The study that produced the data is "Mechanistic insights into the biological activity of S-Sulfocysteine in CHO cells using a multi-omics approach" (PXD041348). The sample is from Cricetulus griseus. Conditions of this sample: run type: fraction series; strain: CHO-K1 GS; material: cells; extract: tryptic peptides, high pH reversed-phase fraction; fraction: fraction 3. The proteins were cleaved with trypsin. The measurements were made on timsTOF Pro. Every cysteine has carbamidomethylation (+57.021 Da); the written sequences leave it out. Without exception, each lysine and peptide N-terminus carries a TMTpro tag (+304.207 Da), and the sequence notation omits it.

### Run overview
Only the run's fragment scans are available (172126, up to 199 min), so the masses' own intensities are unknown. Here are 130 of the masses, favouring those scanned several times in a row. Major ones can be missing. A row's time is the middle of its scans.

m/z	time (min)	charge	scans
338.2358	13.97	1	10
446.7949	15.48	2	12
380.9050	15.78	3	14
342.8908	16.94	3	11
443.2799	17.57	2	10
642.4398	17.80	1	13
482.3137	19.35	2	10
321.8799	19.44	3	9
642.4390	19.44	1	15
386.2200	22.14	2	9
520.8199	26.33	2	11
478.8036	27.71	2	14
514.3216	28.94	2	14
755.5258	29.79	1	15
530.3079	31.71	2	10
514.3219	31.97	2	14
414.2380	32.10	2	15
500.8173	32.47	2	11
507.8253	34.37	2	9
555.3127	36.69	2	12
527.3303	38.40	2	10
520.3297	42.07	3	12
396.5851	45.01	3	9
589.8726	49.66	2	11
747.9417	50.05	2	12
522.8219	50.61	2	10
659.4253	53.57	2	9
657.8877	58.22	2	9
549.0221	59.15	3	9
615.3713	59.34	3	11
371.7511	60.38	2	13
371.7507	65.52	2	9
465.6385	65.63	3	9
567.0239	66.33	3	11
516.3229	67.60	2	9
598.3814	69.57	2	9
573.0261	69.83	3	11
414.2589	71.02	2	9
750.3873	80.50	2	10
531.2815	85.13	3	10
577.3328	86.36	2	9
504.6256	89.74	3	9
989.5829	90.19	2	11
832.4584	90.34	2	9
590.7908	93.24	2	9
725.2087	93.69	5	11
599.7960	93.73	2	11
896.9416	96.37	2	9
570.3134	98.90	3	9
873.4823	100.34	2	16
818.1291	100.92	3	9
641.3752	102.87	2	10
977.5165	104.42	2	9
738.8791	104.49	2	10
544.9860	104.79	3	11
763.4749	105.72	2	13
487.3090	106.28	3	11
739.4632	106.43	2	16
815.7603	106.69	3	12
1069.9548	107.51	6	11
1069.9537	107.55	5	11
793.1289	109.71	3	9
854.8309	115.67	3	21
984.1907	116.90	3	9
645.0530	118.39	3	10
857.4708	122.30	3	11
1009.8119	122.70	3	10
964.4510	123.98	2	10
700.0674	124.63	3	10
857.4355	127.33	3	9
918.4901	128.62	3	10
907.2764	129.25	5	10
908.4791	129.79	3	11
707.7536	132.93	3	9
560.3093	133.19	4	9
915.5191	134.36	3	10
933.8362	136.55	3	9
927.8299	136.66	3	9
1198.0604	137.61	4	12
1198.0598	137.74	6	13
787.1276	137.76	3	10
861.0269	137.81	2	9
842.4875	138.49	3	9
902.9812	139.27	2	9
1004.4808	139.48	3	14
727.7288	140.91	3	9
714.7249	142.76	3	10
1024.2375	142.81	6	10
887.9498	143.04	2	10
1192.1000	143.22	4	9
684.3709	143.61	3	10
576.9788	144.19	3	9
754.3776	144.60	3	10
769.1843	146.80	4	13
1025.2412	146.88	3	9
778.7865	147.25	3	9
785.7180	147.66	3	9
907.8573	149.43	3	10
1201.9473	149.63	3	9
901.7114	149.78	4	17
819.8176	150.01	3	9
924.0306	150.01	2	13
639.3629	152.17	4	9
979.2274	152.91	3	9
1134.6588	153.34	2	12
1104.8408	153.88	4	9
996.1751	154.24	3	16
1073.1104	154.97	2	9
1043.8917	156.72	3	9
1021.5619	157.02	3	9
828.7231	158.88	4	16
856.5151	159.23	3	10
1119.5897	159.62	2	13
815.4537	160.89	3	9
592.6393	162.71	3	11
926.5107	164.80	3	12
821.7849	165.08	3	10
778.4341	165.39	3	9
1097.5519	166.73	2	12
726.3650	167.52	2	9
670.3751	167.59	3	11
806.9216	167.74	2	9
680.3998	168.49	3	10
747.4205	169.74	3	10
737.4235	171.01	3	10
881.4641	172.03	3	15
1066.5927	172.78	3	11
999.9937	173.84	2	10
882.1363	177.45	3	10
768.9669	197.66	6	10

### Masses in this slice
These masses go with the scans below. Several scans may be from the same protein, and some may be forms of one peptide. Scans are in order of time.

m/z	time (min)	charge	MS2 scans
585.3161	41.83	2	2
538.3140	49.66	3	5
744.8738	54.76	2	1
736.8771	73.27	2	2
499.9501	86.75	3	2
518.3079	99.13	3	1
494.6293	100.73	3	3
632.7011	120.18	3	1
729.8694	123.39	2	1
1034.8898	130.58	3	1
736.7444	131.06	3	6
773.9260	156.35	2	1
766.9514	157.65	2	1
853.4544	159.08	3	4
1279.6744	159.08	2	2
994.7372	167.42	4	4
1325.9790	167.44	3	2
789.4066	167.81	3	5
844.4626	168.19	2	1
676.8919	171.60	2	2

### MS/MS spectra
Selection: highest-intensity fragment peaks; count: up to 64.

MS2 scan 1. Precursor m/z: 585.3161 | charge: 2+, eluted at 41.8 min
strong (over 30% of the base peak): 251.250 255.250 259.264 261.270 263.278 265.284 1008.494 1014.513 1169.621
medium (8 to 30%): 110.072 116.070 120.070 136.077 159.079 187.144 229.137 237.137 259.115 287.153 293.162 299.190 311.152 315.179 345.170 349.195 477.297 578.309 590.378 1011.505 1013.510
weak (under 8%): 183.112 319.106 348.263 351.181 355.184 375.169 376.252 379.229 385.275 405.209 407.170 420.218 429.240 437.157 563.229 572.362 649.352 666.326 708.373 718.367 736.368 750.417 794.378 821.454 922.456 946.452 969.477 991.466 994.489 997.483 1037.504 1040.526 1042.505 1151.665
What it could be:
1) ATICASSR	tentative, 50%
Protein: Lysosomal alpha-glucosidase (A0A8C2QK49), if the peptide is right
Identified fragments: 420.218 (y4+) | 794.378 (y7+) | 376.252 (b1+) | 477.297 (b2+) | 590.378 (b3+) | 750.417 (b4+) | 821.454 (b5+) | 563.229 (y5-NH3+) | 572.362 (b3-H2O+) | 348.263 (a1+) | 1169.621 (p+)

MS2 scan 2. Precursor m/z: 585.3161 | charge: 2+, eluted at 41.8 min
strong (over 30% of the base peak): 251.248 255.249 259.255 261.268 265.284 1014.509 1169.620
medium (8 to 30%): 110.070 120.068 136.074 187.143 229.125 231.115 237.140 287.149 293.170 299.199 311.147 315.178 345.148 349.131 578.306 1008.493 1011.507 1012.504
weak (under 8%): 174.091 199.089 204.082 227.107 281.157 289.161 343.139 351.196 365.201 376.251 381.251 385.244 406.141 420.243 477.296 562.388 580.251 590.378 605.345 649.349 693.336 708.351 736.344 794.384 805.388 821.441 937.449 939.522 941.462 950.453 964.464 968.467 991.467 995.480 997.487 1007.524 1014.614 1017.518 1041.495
What it could be:
1) ATICASSR	tentative, 40%
Protein: Lysosomal alpha-glucosidase (A0A8C2QK49), if the peptide is right
Identified fragments: 580.251 (y5+) | 693.336 (y6+) | 794.384 (y7+) | 376.251 (b1+) | 477.296 (b2+) | 590.378 (b3+) | 821.441 (b5+) | 562.388 (a3+) | 1169.620 (p+)

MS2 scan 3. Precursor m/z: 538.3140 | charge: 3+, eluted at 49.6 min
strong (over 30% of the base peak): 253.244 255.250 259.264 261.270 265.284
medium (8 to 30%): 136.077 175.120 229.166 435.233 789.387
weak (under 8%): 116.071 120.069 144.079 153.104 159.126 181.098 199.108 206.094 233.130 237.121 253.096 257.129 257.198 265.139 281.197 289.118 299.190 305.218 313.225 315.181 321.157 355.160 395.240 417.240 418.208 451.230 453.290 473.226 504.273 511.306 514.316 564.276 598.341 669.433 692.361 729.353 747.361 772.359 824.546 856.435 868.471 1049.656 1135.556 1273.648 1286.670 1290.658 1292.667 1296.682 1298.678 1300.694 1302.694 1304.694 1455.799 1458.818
What it could be:
1) SKPQEPYR	good, 90%
Protein: Lysosomal alpha-glucosidase (A0A8C2QK49)
Identified fragments: 175.120 (y1+) | 435.233 (y3+) | 564.276 (y4+) | 789.387 (y6+) | 824.546 (b2+) | 1049.656 (b4+) | 321.157 (y2-NH3+) | 418.208 (y3-NH3+) | 772.359 (y6-NH3+) | 136.077 (Imm-Y)

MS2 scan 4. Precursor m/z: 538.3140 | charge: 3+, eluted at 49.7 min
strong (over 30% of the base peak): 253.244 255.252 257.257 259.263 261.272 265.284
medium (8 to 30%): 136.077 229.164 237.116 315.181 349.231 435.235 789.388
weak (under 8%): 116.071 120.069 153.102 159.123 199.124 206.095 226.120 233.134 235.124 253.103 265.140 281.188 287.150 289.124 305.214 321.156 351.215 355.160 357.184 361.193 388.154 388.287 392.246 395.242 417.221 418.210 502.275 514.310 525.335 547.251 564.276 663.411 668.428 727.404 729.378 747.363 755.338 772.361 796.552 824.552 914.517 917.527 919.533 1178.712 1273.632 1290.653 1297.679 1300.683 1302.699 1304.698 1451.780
Same precursor as scan 3 and at about the same time. The peaks in common include that scan's b2+, y3+, y4+ and y6+.
What it could be:
1) SKPQEPYR	good, 90%
Protein: Lysosomal alpha-glucosidase (A0A8C2QK49)
Identified fragments: 435.235 (y3+) | 564.276 (y4+) | 789.388 (y6+) | 392.246 (b1+) | 824.552 (b2+) | 525.335 (b4++) | 1178.712 (b5+) | 321.156 (y2-NH3+) | 417.221 (y3-H2O+) | 418.210 (y3-NH3+) | 547.251 (y4-NH3+) | 772.361 (y6-NH3+) | 796.552 (a2+) | 136.077 (Imm-Y) | 305.214 (tag ion)

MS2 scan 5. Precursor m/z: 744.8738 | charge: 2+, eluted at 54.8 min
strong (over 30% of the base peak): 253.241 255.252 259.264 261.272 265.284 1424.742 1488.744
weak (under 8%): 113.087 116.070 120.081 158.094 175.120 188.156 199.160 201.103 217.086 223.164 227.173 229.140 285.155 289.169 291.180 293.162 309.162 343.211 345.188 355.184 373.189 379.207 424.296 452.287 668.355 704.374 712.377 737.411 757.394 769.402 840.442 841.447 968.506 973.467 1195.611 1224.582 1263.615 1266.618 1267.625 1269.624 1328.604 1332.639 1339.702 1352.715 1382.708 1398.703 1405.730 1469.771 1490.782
What it could be:
1) FSETAQQAM(ox)R	good, 90%
Protein: Lysosomal alpha-glucosidase (A0A8C2QK49)
Identified fragments: 175.120 (y1+) | 452.287 (b1+) | 668.355 (b3+) | 769.402 (b4+) | 840.442 (b5+) | 968.506 (b6+) | 158.094 (y1-NH3+) | 757.394 (y7-CH4SO+) | 973.467 (y9-CH4SO+) | 424.296 (a1+) | 1488.744 (p+) | 120.081 (Imm-F)

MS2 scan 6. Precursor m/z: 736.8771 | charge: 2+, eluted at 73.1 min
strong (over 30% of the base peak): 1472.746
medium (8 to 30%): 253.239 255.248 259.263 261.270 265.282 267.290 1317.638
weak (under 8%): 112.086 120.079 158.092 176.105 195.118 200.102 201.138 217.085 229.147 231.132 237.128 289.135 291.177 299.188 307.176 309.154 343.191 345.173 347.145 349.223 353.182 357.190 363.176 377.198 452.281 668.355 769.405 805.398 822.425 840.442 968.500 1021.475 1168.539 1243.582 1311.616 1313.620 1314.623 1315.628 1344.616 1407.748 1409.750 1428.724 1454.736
Against scan 5, this peptide measures about 15.99 Da lighter. The peaks in common include scan 5's b1+, b3+, b4+, b5+ and b6+.
What it could be:
1) FSETAQQAMR	good, 90%
Protein: Lysosomal alpha-glucosidase (A0A8C2QK49)
Identified fragments: 377.198 (y3+) | 805.398 (y7+) | 1021.475 (y9+) | 452.281 (b1+) | 668.355 (b3+) | 769.405 (b4+) | 840.442 (b5+) | 968.500 (b6+) | 158.092 (y1-NH3+) | 289.135 (y2-NH3+) | 822.425 (b5-H2O+) | 1472.746 (p+) | 112.086 (Imm-R-NH3) | 120.079 (Imm-F)

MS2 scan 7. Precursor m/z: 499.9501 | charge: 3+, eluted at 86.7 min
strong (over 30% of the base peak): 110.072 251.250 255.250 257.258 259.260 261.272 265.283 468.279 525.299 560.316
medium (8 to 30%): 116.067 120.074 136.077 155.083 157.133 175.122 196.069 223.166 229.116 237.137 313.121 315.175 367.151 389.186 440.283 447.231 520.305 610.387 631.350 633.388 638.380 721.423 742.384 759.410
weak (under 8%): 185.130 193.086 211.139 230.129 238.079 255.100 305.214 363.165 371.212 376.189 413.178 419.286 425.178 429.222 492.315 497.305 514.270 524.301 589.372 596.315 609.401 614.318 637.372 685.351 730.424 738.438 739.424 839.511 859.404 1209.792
What it could be:
1) YGLTQAIASNR	firm, 99%
Protein: Lysosomal alpha-glucosidase (A0A8C2QK49)
Identified fragments: 175.122 (y1+) | 376.189 (y3+) | 447.231 (y4+) | 560.316 (y5+) | 631.350 (y6+) | 759.410 (y7+) | 468.279 (b1+) | 525.299 (b2+) | 638.380 (b3+) | 739.424 (b4+) | 429.222 (y4-H2O+) | 614.318 (y6-NH3+) | 742.384 (y7-NH3+) | 721.423 (b4-H2O+) | 440.283 (a1+) | 497.305 (a2+) | 610.387 (a3+) | 136.077 (Imm-Y) | 305.214 (tag ion)

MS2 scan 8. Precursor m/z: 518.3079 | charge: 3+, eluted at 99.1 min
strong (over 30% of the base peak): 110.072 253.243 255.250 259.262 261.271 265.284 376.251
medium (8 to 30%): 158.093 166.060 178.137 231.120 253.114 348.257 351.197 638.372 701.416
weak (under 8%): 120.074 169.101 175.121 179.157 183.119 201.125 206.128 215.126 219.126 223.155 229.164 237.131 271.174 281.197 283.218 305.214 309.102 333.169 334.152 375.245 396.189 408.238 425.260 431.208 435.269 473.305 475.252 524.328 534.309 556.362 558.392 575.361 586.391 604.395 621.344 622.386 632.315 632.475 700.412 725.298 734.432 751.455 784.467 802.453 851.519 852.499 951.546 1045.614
What it could be:
1) APLDTINVHLR	firm, 99%
Protein: Lysosomal alpha-glucosidase (A0A8C2QK49)
Identified fragments: 175.121 (y1+) | 425.260 (y3+) | 524.328 (y4+) | 638.372 (y5+) | 751.455 (y6+) | 852.499 (y7+) | 376.251 (b1+) | 473.305 (b2+) | 586.391 (b3+) | 701.416 (b4+) | 802.453 (b5+) | 158.093 (y1-NH3+) | 271.174 (y2-NH3+) | 408.238 (y3-NH3+) | 621.344 (y5-NH3+) | 734.432 (y6-NH3+) | 348.257 (a1+) | 558.392 (a3+) | 110.072 (Imm-H) | 305.214 (tag ion)

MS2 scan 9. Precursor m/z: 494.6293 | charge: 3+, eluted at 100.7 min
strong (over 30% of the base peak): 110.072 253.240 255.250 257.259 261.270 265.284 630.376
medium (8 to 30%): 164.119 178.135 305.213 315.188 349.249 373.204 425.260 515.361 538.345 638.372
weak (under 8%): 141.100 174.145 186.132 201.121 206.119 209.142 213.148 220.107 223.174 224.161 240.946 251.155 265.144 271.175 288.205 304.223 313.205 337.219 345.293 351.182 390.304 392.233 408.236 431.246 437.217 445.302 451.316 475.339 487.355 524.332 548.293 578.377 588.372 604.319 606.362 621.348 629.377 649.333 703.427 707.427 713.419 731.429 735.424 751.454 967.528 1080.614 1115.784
Relative to scan 8, this peptide measures about 71.04 Da lighter. Shared peaks include scan 8's y3+, y4+, y5+ and y6+. Shifted by that mass: scan 8's b4+ to 630.376 (b3+ here), b5+ to 731.429 (b4+ here).
What it could be:
1) PLDTINVHLR	firm, 99%
Protein: Lysosomal alpha-glucosidase (A0A8C2QK49)
Identified fragments: 288.205 (y2+) | 425.260 (y3+) | 524.332 (y4+) | 638.372 (y5+) | 751.454 (y6+) | 967.528 (y8+) | 1080.614 (y9+) | 630.376 (b3+) | 731.429 (b4+) | 271.175 (y2-NH3+) | 408.236 (y3-NH3+) | 621.348 (y5-NH3+) | 713.419 (b4-H2O+) | 487.355 (a2+) | 703.427 (a4+) | 110.072 (Imm-H) | 305.213 (tag ion)

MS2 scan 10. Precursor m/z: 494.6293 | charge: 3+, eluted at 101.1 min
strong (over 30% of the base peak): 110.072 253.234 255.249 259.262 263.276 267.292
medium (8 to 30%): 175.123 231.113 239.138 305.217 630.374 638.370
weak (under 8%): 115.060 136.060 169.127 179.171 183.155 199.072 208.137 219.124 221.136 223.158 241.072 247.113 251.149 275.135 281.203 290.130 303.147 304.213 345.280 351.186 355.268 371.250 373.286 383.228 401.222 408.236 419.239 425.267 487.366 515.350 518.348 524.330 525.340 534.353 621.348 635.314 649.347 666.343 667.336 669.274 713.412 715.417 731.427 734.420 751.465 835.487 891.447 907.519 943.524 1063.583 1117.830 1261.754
Same precursor as scan 9 and at about the same time. The peaks in common include scan 9's b3+, b4+, y3+, y4+, y5+ and y6+.
What it could be:
1) PLDTINVHLR	firm, 99%
Protein: Lysosomal alpha-glucosidase (A0A8C2QK49)
Identified fragments: 425.267 (y3+) | 524.330 (y4+) | 638.370 (y5+) | 751.465 (y6+) | 515.350 (b2+) | 630.374 (b3+) | 731.427 (b4+) | 408.236 (y3-NH3+) | 621.348 (y5-NH3+) | 734.420 (y6-NH3+) | 835.487 (y7-NH3+) | 1063.583 (y9-NH3+) | 713.412 (b4-H2O+) | 487.366 (a2+) | 110.072 (Imm-H) | 305.217 (tag ion)

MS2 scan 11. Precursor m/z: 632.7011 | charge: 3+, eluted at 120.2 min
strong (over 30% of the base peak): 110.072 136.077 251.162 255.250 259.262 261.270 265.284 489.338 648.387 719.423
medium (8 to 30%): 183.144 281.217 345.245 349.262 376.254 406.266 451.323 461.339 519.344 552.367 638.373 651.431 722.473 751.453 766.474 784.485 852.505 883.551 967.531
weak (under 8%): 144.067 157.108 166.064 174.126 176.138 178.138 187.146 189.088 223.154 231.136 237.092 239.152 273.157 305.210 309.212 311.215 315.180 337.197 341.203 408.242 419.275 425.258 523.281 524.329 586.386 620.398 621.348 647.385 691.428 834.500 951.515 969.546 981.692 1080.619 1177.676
Relative to scan 8, the neutral mass is about 343.18 Da heavier. Recurring here: scan 8's y3+, y4+, y5+, y6+ and y7+. Moved by the same mass: scan 8's b1+ to 719.423 (b4+ here).
What it could be:
1) TLEAPLDTINVHLR	firm, 99%
Protein: Lysosomal alpha-glucosidase (A0A8C2QK49)
Identified fragments: 425.258 (y3+) | 524.329 (y4+) | 638.373 (y5+) | 751.453 (y6+) | 852.505 (y7+) | 967.531 (y8+) | 1080.619 (y9+) | 1177.676 (y10+) | 406.266 (b1+) | 519.344 (b2+) | 648.387 (b3+) | 719.423 (b4+) | 157.108 (y1-H2O+) | 621.348 (y5-NH3+) | 834.500 (y7-H2O+) | 620.398 (a3+) | 691.428 (a4+) | 110.072 (Imm-H)

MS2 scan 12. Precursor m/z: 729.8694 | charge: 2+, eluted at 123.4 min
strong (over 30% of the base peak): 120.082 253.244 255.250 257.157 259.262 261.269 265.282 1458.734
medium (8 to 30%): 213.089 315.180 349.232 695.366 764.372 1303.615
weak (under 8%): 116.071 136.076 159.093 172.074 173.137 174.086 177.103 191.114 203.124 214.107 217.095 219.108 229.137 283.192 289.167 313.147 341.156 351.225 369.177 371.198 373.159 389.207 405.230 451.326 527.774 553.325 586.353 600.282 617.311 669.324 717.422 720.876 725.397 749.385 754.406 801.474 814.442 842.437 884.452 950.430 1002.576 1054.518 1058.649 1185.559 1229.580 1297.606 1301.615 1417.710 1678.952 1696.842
What it could be:
1) GFADFPDMVR	firm, 98%
Protein: Lysosomal alpha-glucosidase (A0A8C2QK49)
Identified fragments: 405.230 (y3+) | 617.311 (y5+) | 764.372 (y6+) | 950.430 (y8+) | 695.366 (b4+) | 842.437 (b5+) | 1054.518 (b7+) | 1185.559 (b8+) | 257.157 (y2-NH3+) | 600.282 (y5-NH3+) | 814.442 (a5+) | 720.876 (p-H2O++) | 1458.734 (p+) | 120.082 (Imm-F)

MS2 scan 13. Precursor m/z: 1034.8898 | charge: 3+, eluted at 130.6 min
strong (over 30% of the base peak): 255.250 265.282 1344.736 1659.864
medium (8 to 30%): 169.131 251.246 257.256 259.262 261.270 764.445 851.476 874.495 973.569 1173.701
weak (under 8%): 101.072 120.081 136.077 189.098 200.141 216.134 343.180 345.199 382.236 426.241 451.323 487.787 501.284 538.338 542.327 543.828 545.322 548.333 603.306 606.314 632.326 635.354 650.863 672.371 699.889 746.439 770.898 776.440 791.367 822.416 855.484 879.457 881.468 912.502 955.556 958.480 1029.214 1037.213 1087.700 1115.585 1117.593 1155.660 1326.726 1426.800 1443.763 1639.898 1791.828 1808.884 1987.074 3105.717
What it could be:
1) ATAPTQVLSNGVPVSNFTYSPESK	good, 90%
Protein: Lysosomal alpha-glucosidase (A0A8C2QK49)
Identified fragments: 451.323 (y1+) | 764.445 (y4+) | 851.476 (y5+) | 426.241 (y5++) | 1115.585 (y7+) | 1659.864 (y12+) | 548.333 (b3+) | 746.439 (b5+) | 874.495 (b6+) | 973.569 (b7+) | 1173.701 (b9+) | 1344.736 (b11+) | 955.556 (b7-H2O+) | 1155.660 (b9-H2O+) | 1326.726 (b11-H2O+) | 1426.800 (b12-NH3+) | 1029.214 (p-NH3+++) | 101.072 (Imm-Q) | 120.081 (Imm-F) | 136.077 (Imm-Y)

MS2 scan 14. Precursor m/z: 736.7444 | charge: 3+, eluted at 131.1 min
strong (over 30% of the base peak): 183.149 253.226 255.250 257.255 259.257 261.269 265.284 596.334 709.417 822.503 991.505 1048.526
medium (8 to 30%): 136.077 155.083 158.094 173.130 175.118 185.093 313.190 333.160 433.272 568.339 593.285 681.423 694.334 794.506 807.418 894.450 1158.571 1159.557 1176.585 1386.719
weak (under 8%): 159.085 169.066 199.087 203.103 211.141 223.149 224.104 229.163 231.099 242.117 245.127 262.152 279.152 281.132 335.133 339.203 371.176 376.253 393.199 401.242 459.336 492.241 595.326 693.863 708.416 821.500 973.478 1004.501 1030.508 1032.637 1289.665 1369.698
What it could be:
1) AGYIIPLQGPSLTTTESR	firm, 99%
Protein: Lysosomal alpha-glucosidase (A0A8C2QK49)
Identified fragments: 175.118 (y1+) | 262.152 (y2+) | 492.241 (y4+) | 593.285 (y5+) | 694.334 (y6+) | 807.418 (y7+) | 894.450 (y8+) | 991.505 (y9+) | 1048.526 (y10+) | 1176.585 (y11+) | 1289.665 (y12+) | 1386.719 (y13+) | 693.863 (y13++) | 376.253 (b1+) | 433.272 (b2+) | 596.334 (b3+) | 709.417 (b4+) | 822.503 (b5+) | 1032.637 (b7+) | 158.094 (y1-NH3+) | 245.127 (y2-NH3+) | 1030.508 (y10-H2O+) | 1158.571 (y11-H2O+) | 1159.557 (y11-NH3+) | 1369.698 (y13-NH3+) | 568.339 (a3+) | 681.423 (a4+) | 794.506 (a5+) | 155.083 (int GP) | 185.093 (int PS) | 203.103 (int TT) | 231.099 (int TE) | 339.203 (int PLQ) | 136.077 (Imm-Y)

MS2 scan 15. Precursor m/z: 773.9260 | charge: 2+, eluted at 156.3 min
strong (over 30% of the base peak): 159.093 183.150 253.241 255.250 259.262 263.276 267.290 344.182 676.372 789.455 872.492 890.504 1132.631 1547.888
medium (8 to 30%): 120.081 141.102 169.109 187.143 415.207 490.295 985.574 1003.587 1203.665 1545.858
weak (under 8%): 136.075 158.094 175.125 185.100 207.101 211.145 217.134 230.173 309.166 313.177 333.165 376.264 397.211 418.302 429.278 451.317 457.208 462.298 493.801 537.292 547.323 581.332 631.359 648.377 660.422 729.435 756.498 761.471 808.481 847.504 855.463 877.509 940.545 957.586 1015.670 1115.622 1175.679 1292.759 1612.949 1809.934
What it could be:
1) GQWLTLEAPLD	firm, 99%
Protein: Lysosomal alpha-glucosidase (A0A8C2QK49)
Identified fragments: 344.182 (y3+) | 490.295 (b2+) | 676.372 (b3+) | 789.455 (b4+) | 890.504 (b5+) | 1003.587 (b6+) | 1132.631 (b7+) | 1203.665 (b8+) | 397.211 (y4-H2O+) | 872.492 (b5-H2O+) | 985.574 (b6-H2O+) | 462.298 (a2+) | 648.377 (a3+) | 1175.679 (a8+) | 159.093 (Imm-W)

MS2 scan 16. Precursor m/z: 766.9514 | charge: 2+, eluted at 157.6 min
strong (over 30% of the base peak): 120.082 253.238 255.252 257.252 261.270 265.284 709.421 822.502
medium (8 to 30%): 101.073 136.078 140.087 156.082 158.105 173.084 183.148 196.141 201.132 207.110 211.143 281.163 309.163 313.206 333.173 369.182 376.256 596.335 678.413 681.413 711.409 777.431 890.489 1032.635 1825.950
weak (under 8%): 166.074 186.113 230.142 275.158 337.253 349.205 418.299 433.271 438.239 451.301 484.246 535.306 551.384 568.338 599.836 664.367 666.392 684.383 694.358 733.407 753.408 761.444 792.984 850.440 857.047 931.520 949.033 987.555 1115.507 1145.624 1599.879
Compared with scan 14, the neutral mass is about 675.32 Da lighter. The peaks in common include that scan's b1+, b2+, b3+, b4+, b5+ and b7+. Shifted by that mass: that scan's y13+ to 711.409 (y7+ here).
What it could be:
1) AGYIIPLQGPSL	firm, 98%
Protein: Lysosomal alpha-glucosidase (A0A8C2QK49)
Identified fragments: 711.409 (y7+) | 376.256 (b1+) | 433.271 (b2+) | 596.335 (b3+) | 709.421 (b4+) | 822.502 (b5+) | 1032.635 (b7+) | 484.246 (y5-NH3+) | 568.338 (a3+) | 136.078 (Imm-Y)

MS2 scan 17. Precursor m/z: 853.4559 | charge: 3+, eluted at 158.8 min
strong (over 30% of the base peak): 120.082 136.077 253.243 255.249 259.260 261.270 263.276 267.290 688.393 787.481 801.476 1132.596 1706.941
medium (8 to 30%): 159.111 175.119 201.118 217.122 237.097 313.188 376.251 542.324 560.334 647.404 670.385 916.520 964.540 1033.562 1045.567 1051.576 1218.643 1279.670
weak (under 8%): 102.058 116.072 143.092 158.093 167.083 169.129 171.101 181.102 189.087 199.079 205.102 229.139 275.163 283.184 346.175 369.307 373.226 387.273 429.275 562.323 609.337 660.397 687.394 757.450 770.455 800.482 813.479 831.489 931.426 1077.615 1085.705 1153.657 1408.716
What it could be:
1) APSQLYSVEFSEEPFGVIVR	firm, 99%
Protein: Lysosomal alpha-glucosidase (A0A8C2QK49)
Identified fragments: 175.119 (y1+) | 387.273 (y3+) | 787.481 (y7+) | 916.520 (y8+) | 1045.567 (y9+) | 1132.596 (y10+) | 1408.716 (y12+) | 376.251 (b1+) | 560.334 (b3+) | 688.393 (b4+) | 801.476 (b5+) | 964.540 (b6+) | 1051.576 (b7+) | 1279.670 (b9+) | 158.093 (y1-NH3+) | 770.455 (y7-NH3+) | 542.324 (b3-H2O+) | 670.385 (b4-H2O+) | 1033.562 (b7-H2O+) | 660.397 (a4+) | 120.082 (Imm-F) | 136.077 (Imm-Y)

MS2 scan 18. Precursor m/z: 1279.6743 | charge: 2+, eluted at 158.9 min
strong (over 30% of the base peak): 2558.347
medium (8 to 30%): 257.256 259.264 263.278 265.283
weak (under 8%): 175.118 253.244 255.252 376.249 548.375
What it could be:
1) APSQLYSVEFSEEPFGVIVR	tentative, 60%
Protein: Lysosomal alpha-glucosidase (A0A8C2QK49), if the peptide is right
Identified fragments: 175.118 (y1+) | 376.249 (b1+) | 2558.347 (p+)

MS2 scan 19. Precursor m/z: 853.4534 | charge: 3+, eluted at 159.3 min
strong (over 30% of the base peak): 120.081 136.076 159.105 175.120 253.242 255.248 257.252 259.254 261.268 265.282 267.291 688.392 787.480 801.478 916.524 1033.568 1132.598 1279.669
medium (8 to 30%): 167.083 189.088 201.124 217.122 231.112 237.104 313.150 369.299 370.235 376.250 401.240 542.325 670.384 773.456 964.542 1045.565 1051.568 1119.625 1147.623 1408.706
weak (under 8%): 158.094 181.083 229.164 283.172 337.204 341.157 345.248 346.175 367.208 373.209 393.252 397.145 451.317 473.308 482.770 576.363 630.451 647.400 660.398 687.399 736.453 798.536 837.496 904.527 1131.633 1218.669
The same precursor as scan 17. The peaks in common include that scan's b6+, b7+, y1+, y7+, y8+, y9+, y10+ and y12+.
What it could be:
1) APSQLYSVEFSEEPFGVIVR	firm, 99%
Protein: Lysosomal alpha-glucosidase (A0A8C2QK49)
Identified fragments: 175.120 (y1+) | 787.480 (y7+) | 916.524 (y8+) | 1045.565 (y9+) | 1132.598 (y10+) | 1408.706 (y12+) | 376.250 (b1+) | 473.308 (b2+) | 688.392 (b4+) | 801.478 (b5+) | 964.542 (b6+) | 1051.568 (b7+) | 158.094 (y1-NH3+) | 337.204 (y6-NH3++) | 542.325 (b3-H2O+) | 670.384 (b4-H2O+) | 1033.568 (b7-H2O+) | 660.398 (a4+) | 1279.669 (p++) | 313.150 (int PSQ) | 120.081 (Imm-F) | 136.076 (Imm-Y)

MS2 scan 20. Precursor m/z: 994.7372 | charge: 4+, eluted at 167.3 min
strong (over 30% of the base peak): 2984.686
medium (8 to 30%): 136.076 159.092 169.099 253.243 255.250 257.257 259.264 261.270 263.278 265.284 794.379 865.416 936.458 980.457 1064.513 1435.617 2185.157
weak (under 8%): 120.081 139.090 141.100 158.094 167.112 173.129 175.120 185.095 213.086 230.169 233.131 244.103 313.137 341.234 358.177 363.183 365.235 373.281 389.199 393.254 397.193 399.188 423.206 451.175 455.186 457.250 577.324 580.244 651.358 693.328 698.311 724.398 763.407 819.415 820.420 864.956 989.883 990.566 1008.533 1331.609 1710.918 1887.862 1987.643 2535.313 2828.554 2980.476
What it could be:
1) GSQWGCPDNELENPPYVPAVVGGALQAATICASSR	good, 90%
Protein: Lysosomal alpha-glucosidase (A0A8C2QK49)
Identified fragments: 175.120 (y1+) | 580.244 (y5+) | 693.328 (y6+) | 794.379 (y7+) | 865.416 (y8+) | 936.458 (y9+) | 1064.513 (y10+) | 864.956 (y18++) | 2185.157 (y22+) | 577.324 (b3+) | 763.407 (b4+) | 820.420 (b5+) | 980.457 (b6+) | 1435.617 (b10+) | 158.094 (y1-NH3+) | 1710.918 (y18-H2O+) | 358.177 (int PPY) | 136.076 (Imm-Y) | 159.092 (Imm-W)

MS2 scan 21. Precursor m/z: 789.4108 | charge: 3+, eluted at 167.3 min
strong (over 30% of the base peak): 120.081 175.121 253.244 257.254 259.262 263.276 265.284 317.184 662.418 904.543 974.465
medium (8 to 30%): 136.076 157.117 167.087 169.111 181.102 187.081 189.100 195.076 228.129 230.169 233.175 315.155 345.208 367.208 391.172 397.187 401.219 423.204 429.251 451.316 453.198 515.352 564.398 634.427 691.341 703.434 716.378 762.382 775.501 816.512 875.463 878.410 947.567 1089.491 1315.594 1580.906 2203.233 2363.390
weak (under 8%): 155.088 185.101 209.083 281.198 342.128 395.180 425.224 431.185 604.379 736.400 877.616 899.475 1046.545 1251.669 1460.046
What it could be:
1) PLFLEFPEDPNTWSVDR	good, 90%
Protein: Lysosomal alpha-glucosidase (A0A8C2QK49)
Identified fragments: 175.121 (y1+) | 974.465 (y8+) | 1089.491 (y9+) | 1315.594 (y11+) | 515.352 (b2+) | 662.418 (b3+) | 775.501 (b4+) | 904.543 (b5+) | 634.427 (a3+) | 342.128 (int PED) | 120.081 (Imm-F)

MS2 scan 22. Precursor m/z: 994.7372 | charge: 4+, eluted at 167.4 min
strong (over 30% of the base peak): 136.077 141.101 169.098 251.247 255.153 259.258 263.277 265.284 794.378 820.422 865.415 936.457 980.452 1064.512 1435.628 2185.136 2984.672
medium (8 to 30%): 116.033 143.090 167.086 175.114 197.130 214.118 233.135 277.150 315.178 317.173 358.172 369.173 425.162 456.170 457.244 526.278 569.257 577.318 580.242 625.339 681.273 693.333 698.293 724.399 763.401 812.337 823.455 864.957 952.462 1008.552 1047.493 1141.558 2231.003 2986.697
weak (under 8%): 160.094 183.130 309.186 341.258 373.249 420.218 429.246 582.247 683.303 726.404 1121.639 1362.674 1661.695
The same precursor as scan 20 and at about the same time. Recurring here: scan 20's y5+, y6+, y7+, y8+, y9+, y10+, y18++ and y22+.
What it could be:
1) GSQWGCPDNELENPPYVPAVVGGALQAATICASSR	good, 90%
Protein: Lysosomal alpha-glucosidase (A0A8C2QK49)
Identified fragments: 420.218 (y4+) | 580.242 (y5+) | 693.333 (y6+) | 794.378 (y7+) | 865.415 (y8+) | 936.457 (y9+) | 1064.512 (y10+) | 1362.674 (y14+) | 864.957 (y18++) | 2185.136 (y22+) | 577.318 (b3+) | 763.401 (b4+) | 820.422 (b5+) | 980.452 (b6+) | 1435.628 (b10+) | 1047.493 (y10-NH3+) | 2231.003 (b17-NH3+) | 952.462 (a6+) | 141.101 (int PA-CO) | 169.098 (int PA) | 214.118 (int VGG) | 358.172 (int PPY) | 456.170 (int PDNE) | 457.244 (int PPYV) | 569.257 (int PDNEL) | 698.293 (int PDNELE) | 136.077 (Imm-Y)

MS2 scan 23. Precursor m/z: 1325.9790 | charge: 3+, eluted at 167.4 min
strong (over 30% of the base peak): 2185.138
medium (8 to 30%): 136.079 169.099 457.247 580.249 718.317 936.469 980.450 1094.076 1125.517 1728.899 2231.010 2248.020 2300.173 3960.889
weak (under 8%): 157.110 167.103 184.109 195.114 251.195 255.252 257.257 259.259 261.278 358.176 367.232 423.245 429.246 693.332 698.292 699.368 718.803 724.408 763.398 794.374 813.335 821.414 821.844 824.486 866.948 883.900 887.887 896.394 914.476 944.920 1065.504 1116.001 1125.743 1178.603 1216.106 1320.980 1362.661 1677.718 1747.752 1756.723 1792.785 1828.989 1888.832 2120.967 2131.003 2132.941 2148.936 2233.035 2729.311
Same neutral mass as scan 20, in a different charge state and at about the same time. Shared peaks include that scan's b4+, b6+, y5+, y6+, y7+, y9+ and y22+.
What it could be:
1) GSQWGCPDNELENPPYVPAVVGGALQAATICASSR	good, 90%
Protein: Lysosomal alpha-glucosidase (A0A8C2QK49)
Identified fragments: 580.249 (y5+) | 693.332 (y6+) | 794.374 (y7+) | 936.469 (y9+) | 1362.661 (y14+) | 1728.899 (y18+) | 914.476 (y19++) | 2185.138 (y22+) | 763.398 (b4+) | 980.450 (b6+) | 1677.718 (b12+) | 1888.832 (b14+) | 2148.936 (b16+) | 2248.020 (b17+) | 2231.010 (b17-NH3+) | 358.176 (int PPY) | 367.232 (int VPAV) | 698.292 (int PDNELE)

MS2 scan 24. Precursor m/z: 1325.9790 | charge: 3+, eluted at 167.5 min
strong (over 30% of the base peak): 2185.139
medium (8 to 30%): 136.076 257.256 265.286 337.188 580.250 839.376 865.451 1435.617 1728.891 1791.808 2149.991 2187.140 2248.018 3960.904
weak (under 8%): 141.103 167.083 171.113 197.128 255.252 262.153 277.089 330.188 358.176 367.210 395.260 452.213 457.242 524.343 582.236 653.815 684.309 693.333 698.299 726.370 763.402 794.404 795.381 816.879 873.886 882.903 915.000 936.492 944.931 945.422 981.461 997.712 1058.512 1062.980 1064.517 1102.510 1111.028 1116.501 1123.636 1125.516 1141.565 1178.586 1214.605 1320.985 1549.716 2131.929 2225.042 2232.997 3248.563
The same precursor as scan 23 and at about the same time. Shared peaks include scan 23's b4+, b17+, y5+, y6+, y18+ and y22+.
What it could be:
1) GSQWGCPDNELENPPYVPAVVGGALQAATICASSR	good, 90%
Protein: Lysosomal alpha-glucosidase (A0A8C2QK49)
Identified fragments: 262.153 (y2+) | 580.250 (y5+) | 693.333 (y6+) | 1064.517 (y10+) | 1728.891 (y18+) | 2185.139 (y22+) | 1214.605 (y24++) | 763.402 (b4+) | 1435.617 (b10+) | 1791.808 (b13+) | 2248.018 (b17+) | 1141.565 (y23-NH3++) | 2131.929 (b16-NH3+) | 171.113 (int AV) | 197.128 (int VP) | 358.176 (int PPY) | 457.242 (int PPYV) | 698.299 (int PDNELE) | 136.076 (Imm-Y)

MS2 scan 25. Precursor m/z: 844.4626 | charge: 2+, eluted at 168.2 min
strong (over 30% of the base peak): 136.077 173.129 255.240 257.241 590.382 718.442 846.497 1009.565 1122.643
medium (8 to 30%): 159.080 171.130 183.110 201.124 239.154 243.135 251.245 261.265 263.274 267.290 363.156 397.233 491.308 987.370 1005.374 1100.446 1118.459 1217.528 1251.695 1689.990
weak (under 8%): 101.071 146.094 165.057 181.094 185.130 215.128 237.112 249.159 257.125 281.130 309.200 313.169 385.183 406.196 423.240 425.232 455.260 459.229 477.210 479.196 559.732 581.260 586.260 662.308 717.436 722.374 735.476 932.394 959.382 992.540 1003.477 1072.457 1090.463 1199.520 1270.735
What it could be:
1) SVVQQYLEVVGY	firm, 98%
Protein: Lysosomal alpha-glucosidase (A0A8C2QK49)
Identified fragments: 491.308 (b2+) | 590.382 (b3+) | 718.442 (b4+) | 846.497 (b5+) | 1009.565 (b6+) | 1122.643 (b7+) | 1251.695 (b8+) | 992.540 (b6-NH3+) | 243.135 (int LE) | 257.125 (int QQ) | 406.196 (int YLE) | 455.260 (int VVQQ) | 101.071 (Imm-Q) | 136.077 (Imm-Y)

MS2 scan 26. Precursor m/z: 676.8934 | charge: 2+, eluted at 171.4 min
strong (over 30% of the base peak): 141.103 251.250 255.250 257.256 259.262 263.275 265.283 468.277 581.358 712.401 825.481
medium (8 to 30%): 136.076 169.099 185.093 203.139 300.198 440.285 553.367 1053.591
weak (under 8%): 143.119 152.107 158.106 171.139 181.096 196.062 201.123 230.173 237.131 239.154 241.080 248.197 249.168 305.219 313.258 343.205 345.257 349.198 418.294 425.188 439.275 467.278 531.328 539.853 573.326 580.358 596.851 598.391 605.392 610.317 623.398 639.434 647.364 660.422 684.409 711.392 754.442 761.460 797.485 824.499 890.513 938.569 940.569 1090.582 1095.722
What it could be:
1) YIMILDPAI	firm, 99%
Protein: Lysosomal alpha-glucosidase (A0A8C2QK49)
Identified fragments: 203.139 (y2+) | 468.277 (b1+) | 581.358 (b2+) | 712.401 (b3+) | 825.481 (b4+) | 938.569 (b5+) | 1053.591 (b6+) | 440.285 (a1+) | 553.367 (a2+) | 684.409 (a3+) | 797.485 (a4+) | 136.076 (Imm-Y)

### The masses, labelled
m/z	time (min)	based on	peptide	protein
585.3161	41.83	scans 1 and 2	ATICASSR (uncertain)	Lysosomal alpha-glucosidase (A0A8C2QK49), if the peptide is right
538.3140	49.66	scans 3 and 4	SKPQEPYR	Lysosomal alpha-glucosidase (A0A8C2QK49)
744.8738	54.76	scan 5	FSETAQQAM(ox)R	Lysosomal alpha-glucosidase (A0A8C2QK49)
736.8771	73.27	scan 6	FSETAQQAMR	Lysosomal alpha-glucosidase (A0A8C2QK49)
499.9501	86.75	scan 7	YGLTQAIASNR	Lysosomal alpha-glucosidase (A0A8C2QK49)
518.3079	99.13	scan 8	APLDTINVHLR	Lysosomal alpha-glucosidase (A0A8C2QK49)
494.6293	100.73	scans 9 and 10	PLDTINVHLR	Lysosomal alpha-glucosidase (A0A8C2QK49)
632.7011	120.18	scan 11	TLEAPLDTINVHLR	Lysosomal alpha-glucosidase (A0A8C2QK49)
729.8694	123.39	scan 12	GFADFPDMVR	Lysosomal alpha-glucosidase (A0A8C2QK49)
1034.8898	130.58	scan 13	ATAPTQVLSNGVPVSNFTYSPESK	Lysosomal alpha-glucosidase (A0A8C2QK49)
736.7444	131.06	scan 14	AGYIIPLQGPSLTTTESR	Lysosomal alpha-glucosidase (A0A8C2QK49)
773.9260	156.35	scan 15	GQWLTLEAPLD	Lysosomal alpha-glucosidase (A0A8C2QK49)
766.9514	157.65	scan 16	AGYIIPLQGPSL	Lysosomal alpha-glucosidase (A0A8C2QK49)
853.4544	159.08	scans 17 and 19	APSQLYSVEFSEEPFGVIVR	Lysosomal alpha-glucosidase (A0A8C2QK49)
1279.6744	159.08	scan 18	APSQLYSVEFSEEPFGVIVR (uncertain)	Lysosomal alpha-glucosidase (A0A8C2QK49), if the peptide is right
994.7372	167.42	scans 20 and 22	GSQWGCPDNELENPPYVPAVVGGALQAATICASSR	Lysosomal alpha-glucosidase (A0A8C2QK49)
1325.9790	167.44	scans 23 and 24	GSQWGCPDNELENPPYVPAVVGGALQAATICASSR	Lysosomal alpha-glucosidase (A0A8C2QK49)
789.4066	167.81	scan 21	PLFLEFPEDPNTWSVDR	Lysosomal alpha-glucosidase (A0A8C2QK49)
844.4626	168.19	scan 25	SVVQQYLEVVGY	Lysosomal alpha-glucosidase (A0A8C2QK49)
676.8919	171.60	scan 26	YIMILDPAI	Lysosomal alpha-glucosidase (A0A8C2QK49)

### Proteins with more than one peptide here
- Scans 3, 4, 5, 6, 7, 8, 9, 10, 11, 12, 13, 14, 15, 16, 17, 19, 20, 21, 22, 23, 24, 25 and 26: 16 peptides of Lysosomal alpha-glucosidase (A0A8C2QK49). These scans cover residues 200-219, 345-356, 416-425, 434-442, 524-558, 571-581, 675-692, 722-738, 801-836 and 909-932 of its 951 residues. Scans 1, 2 and 18 may belong here too.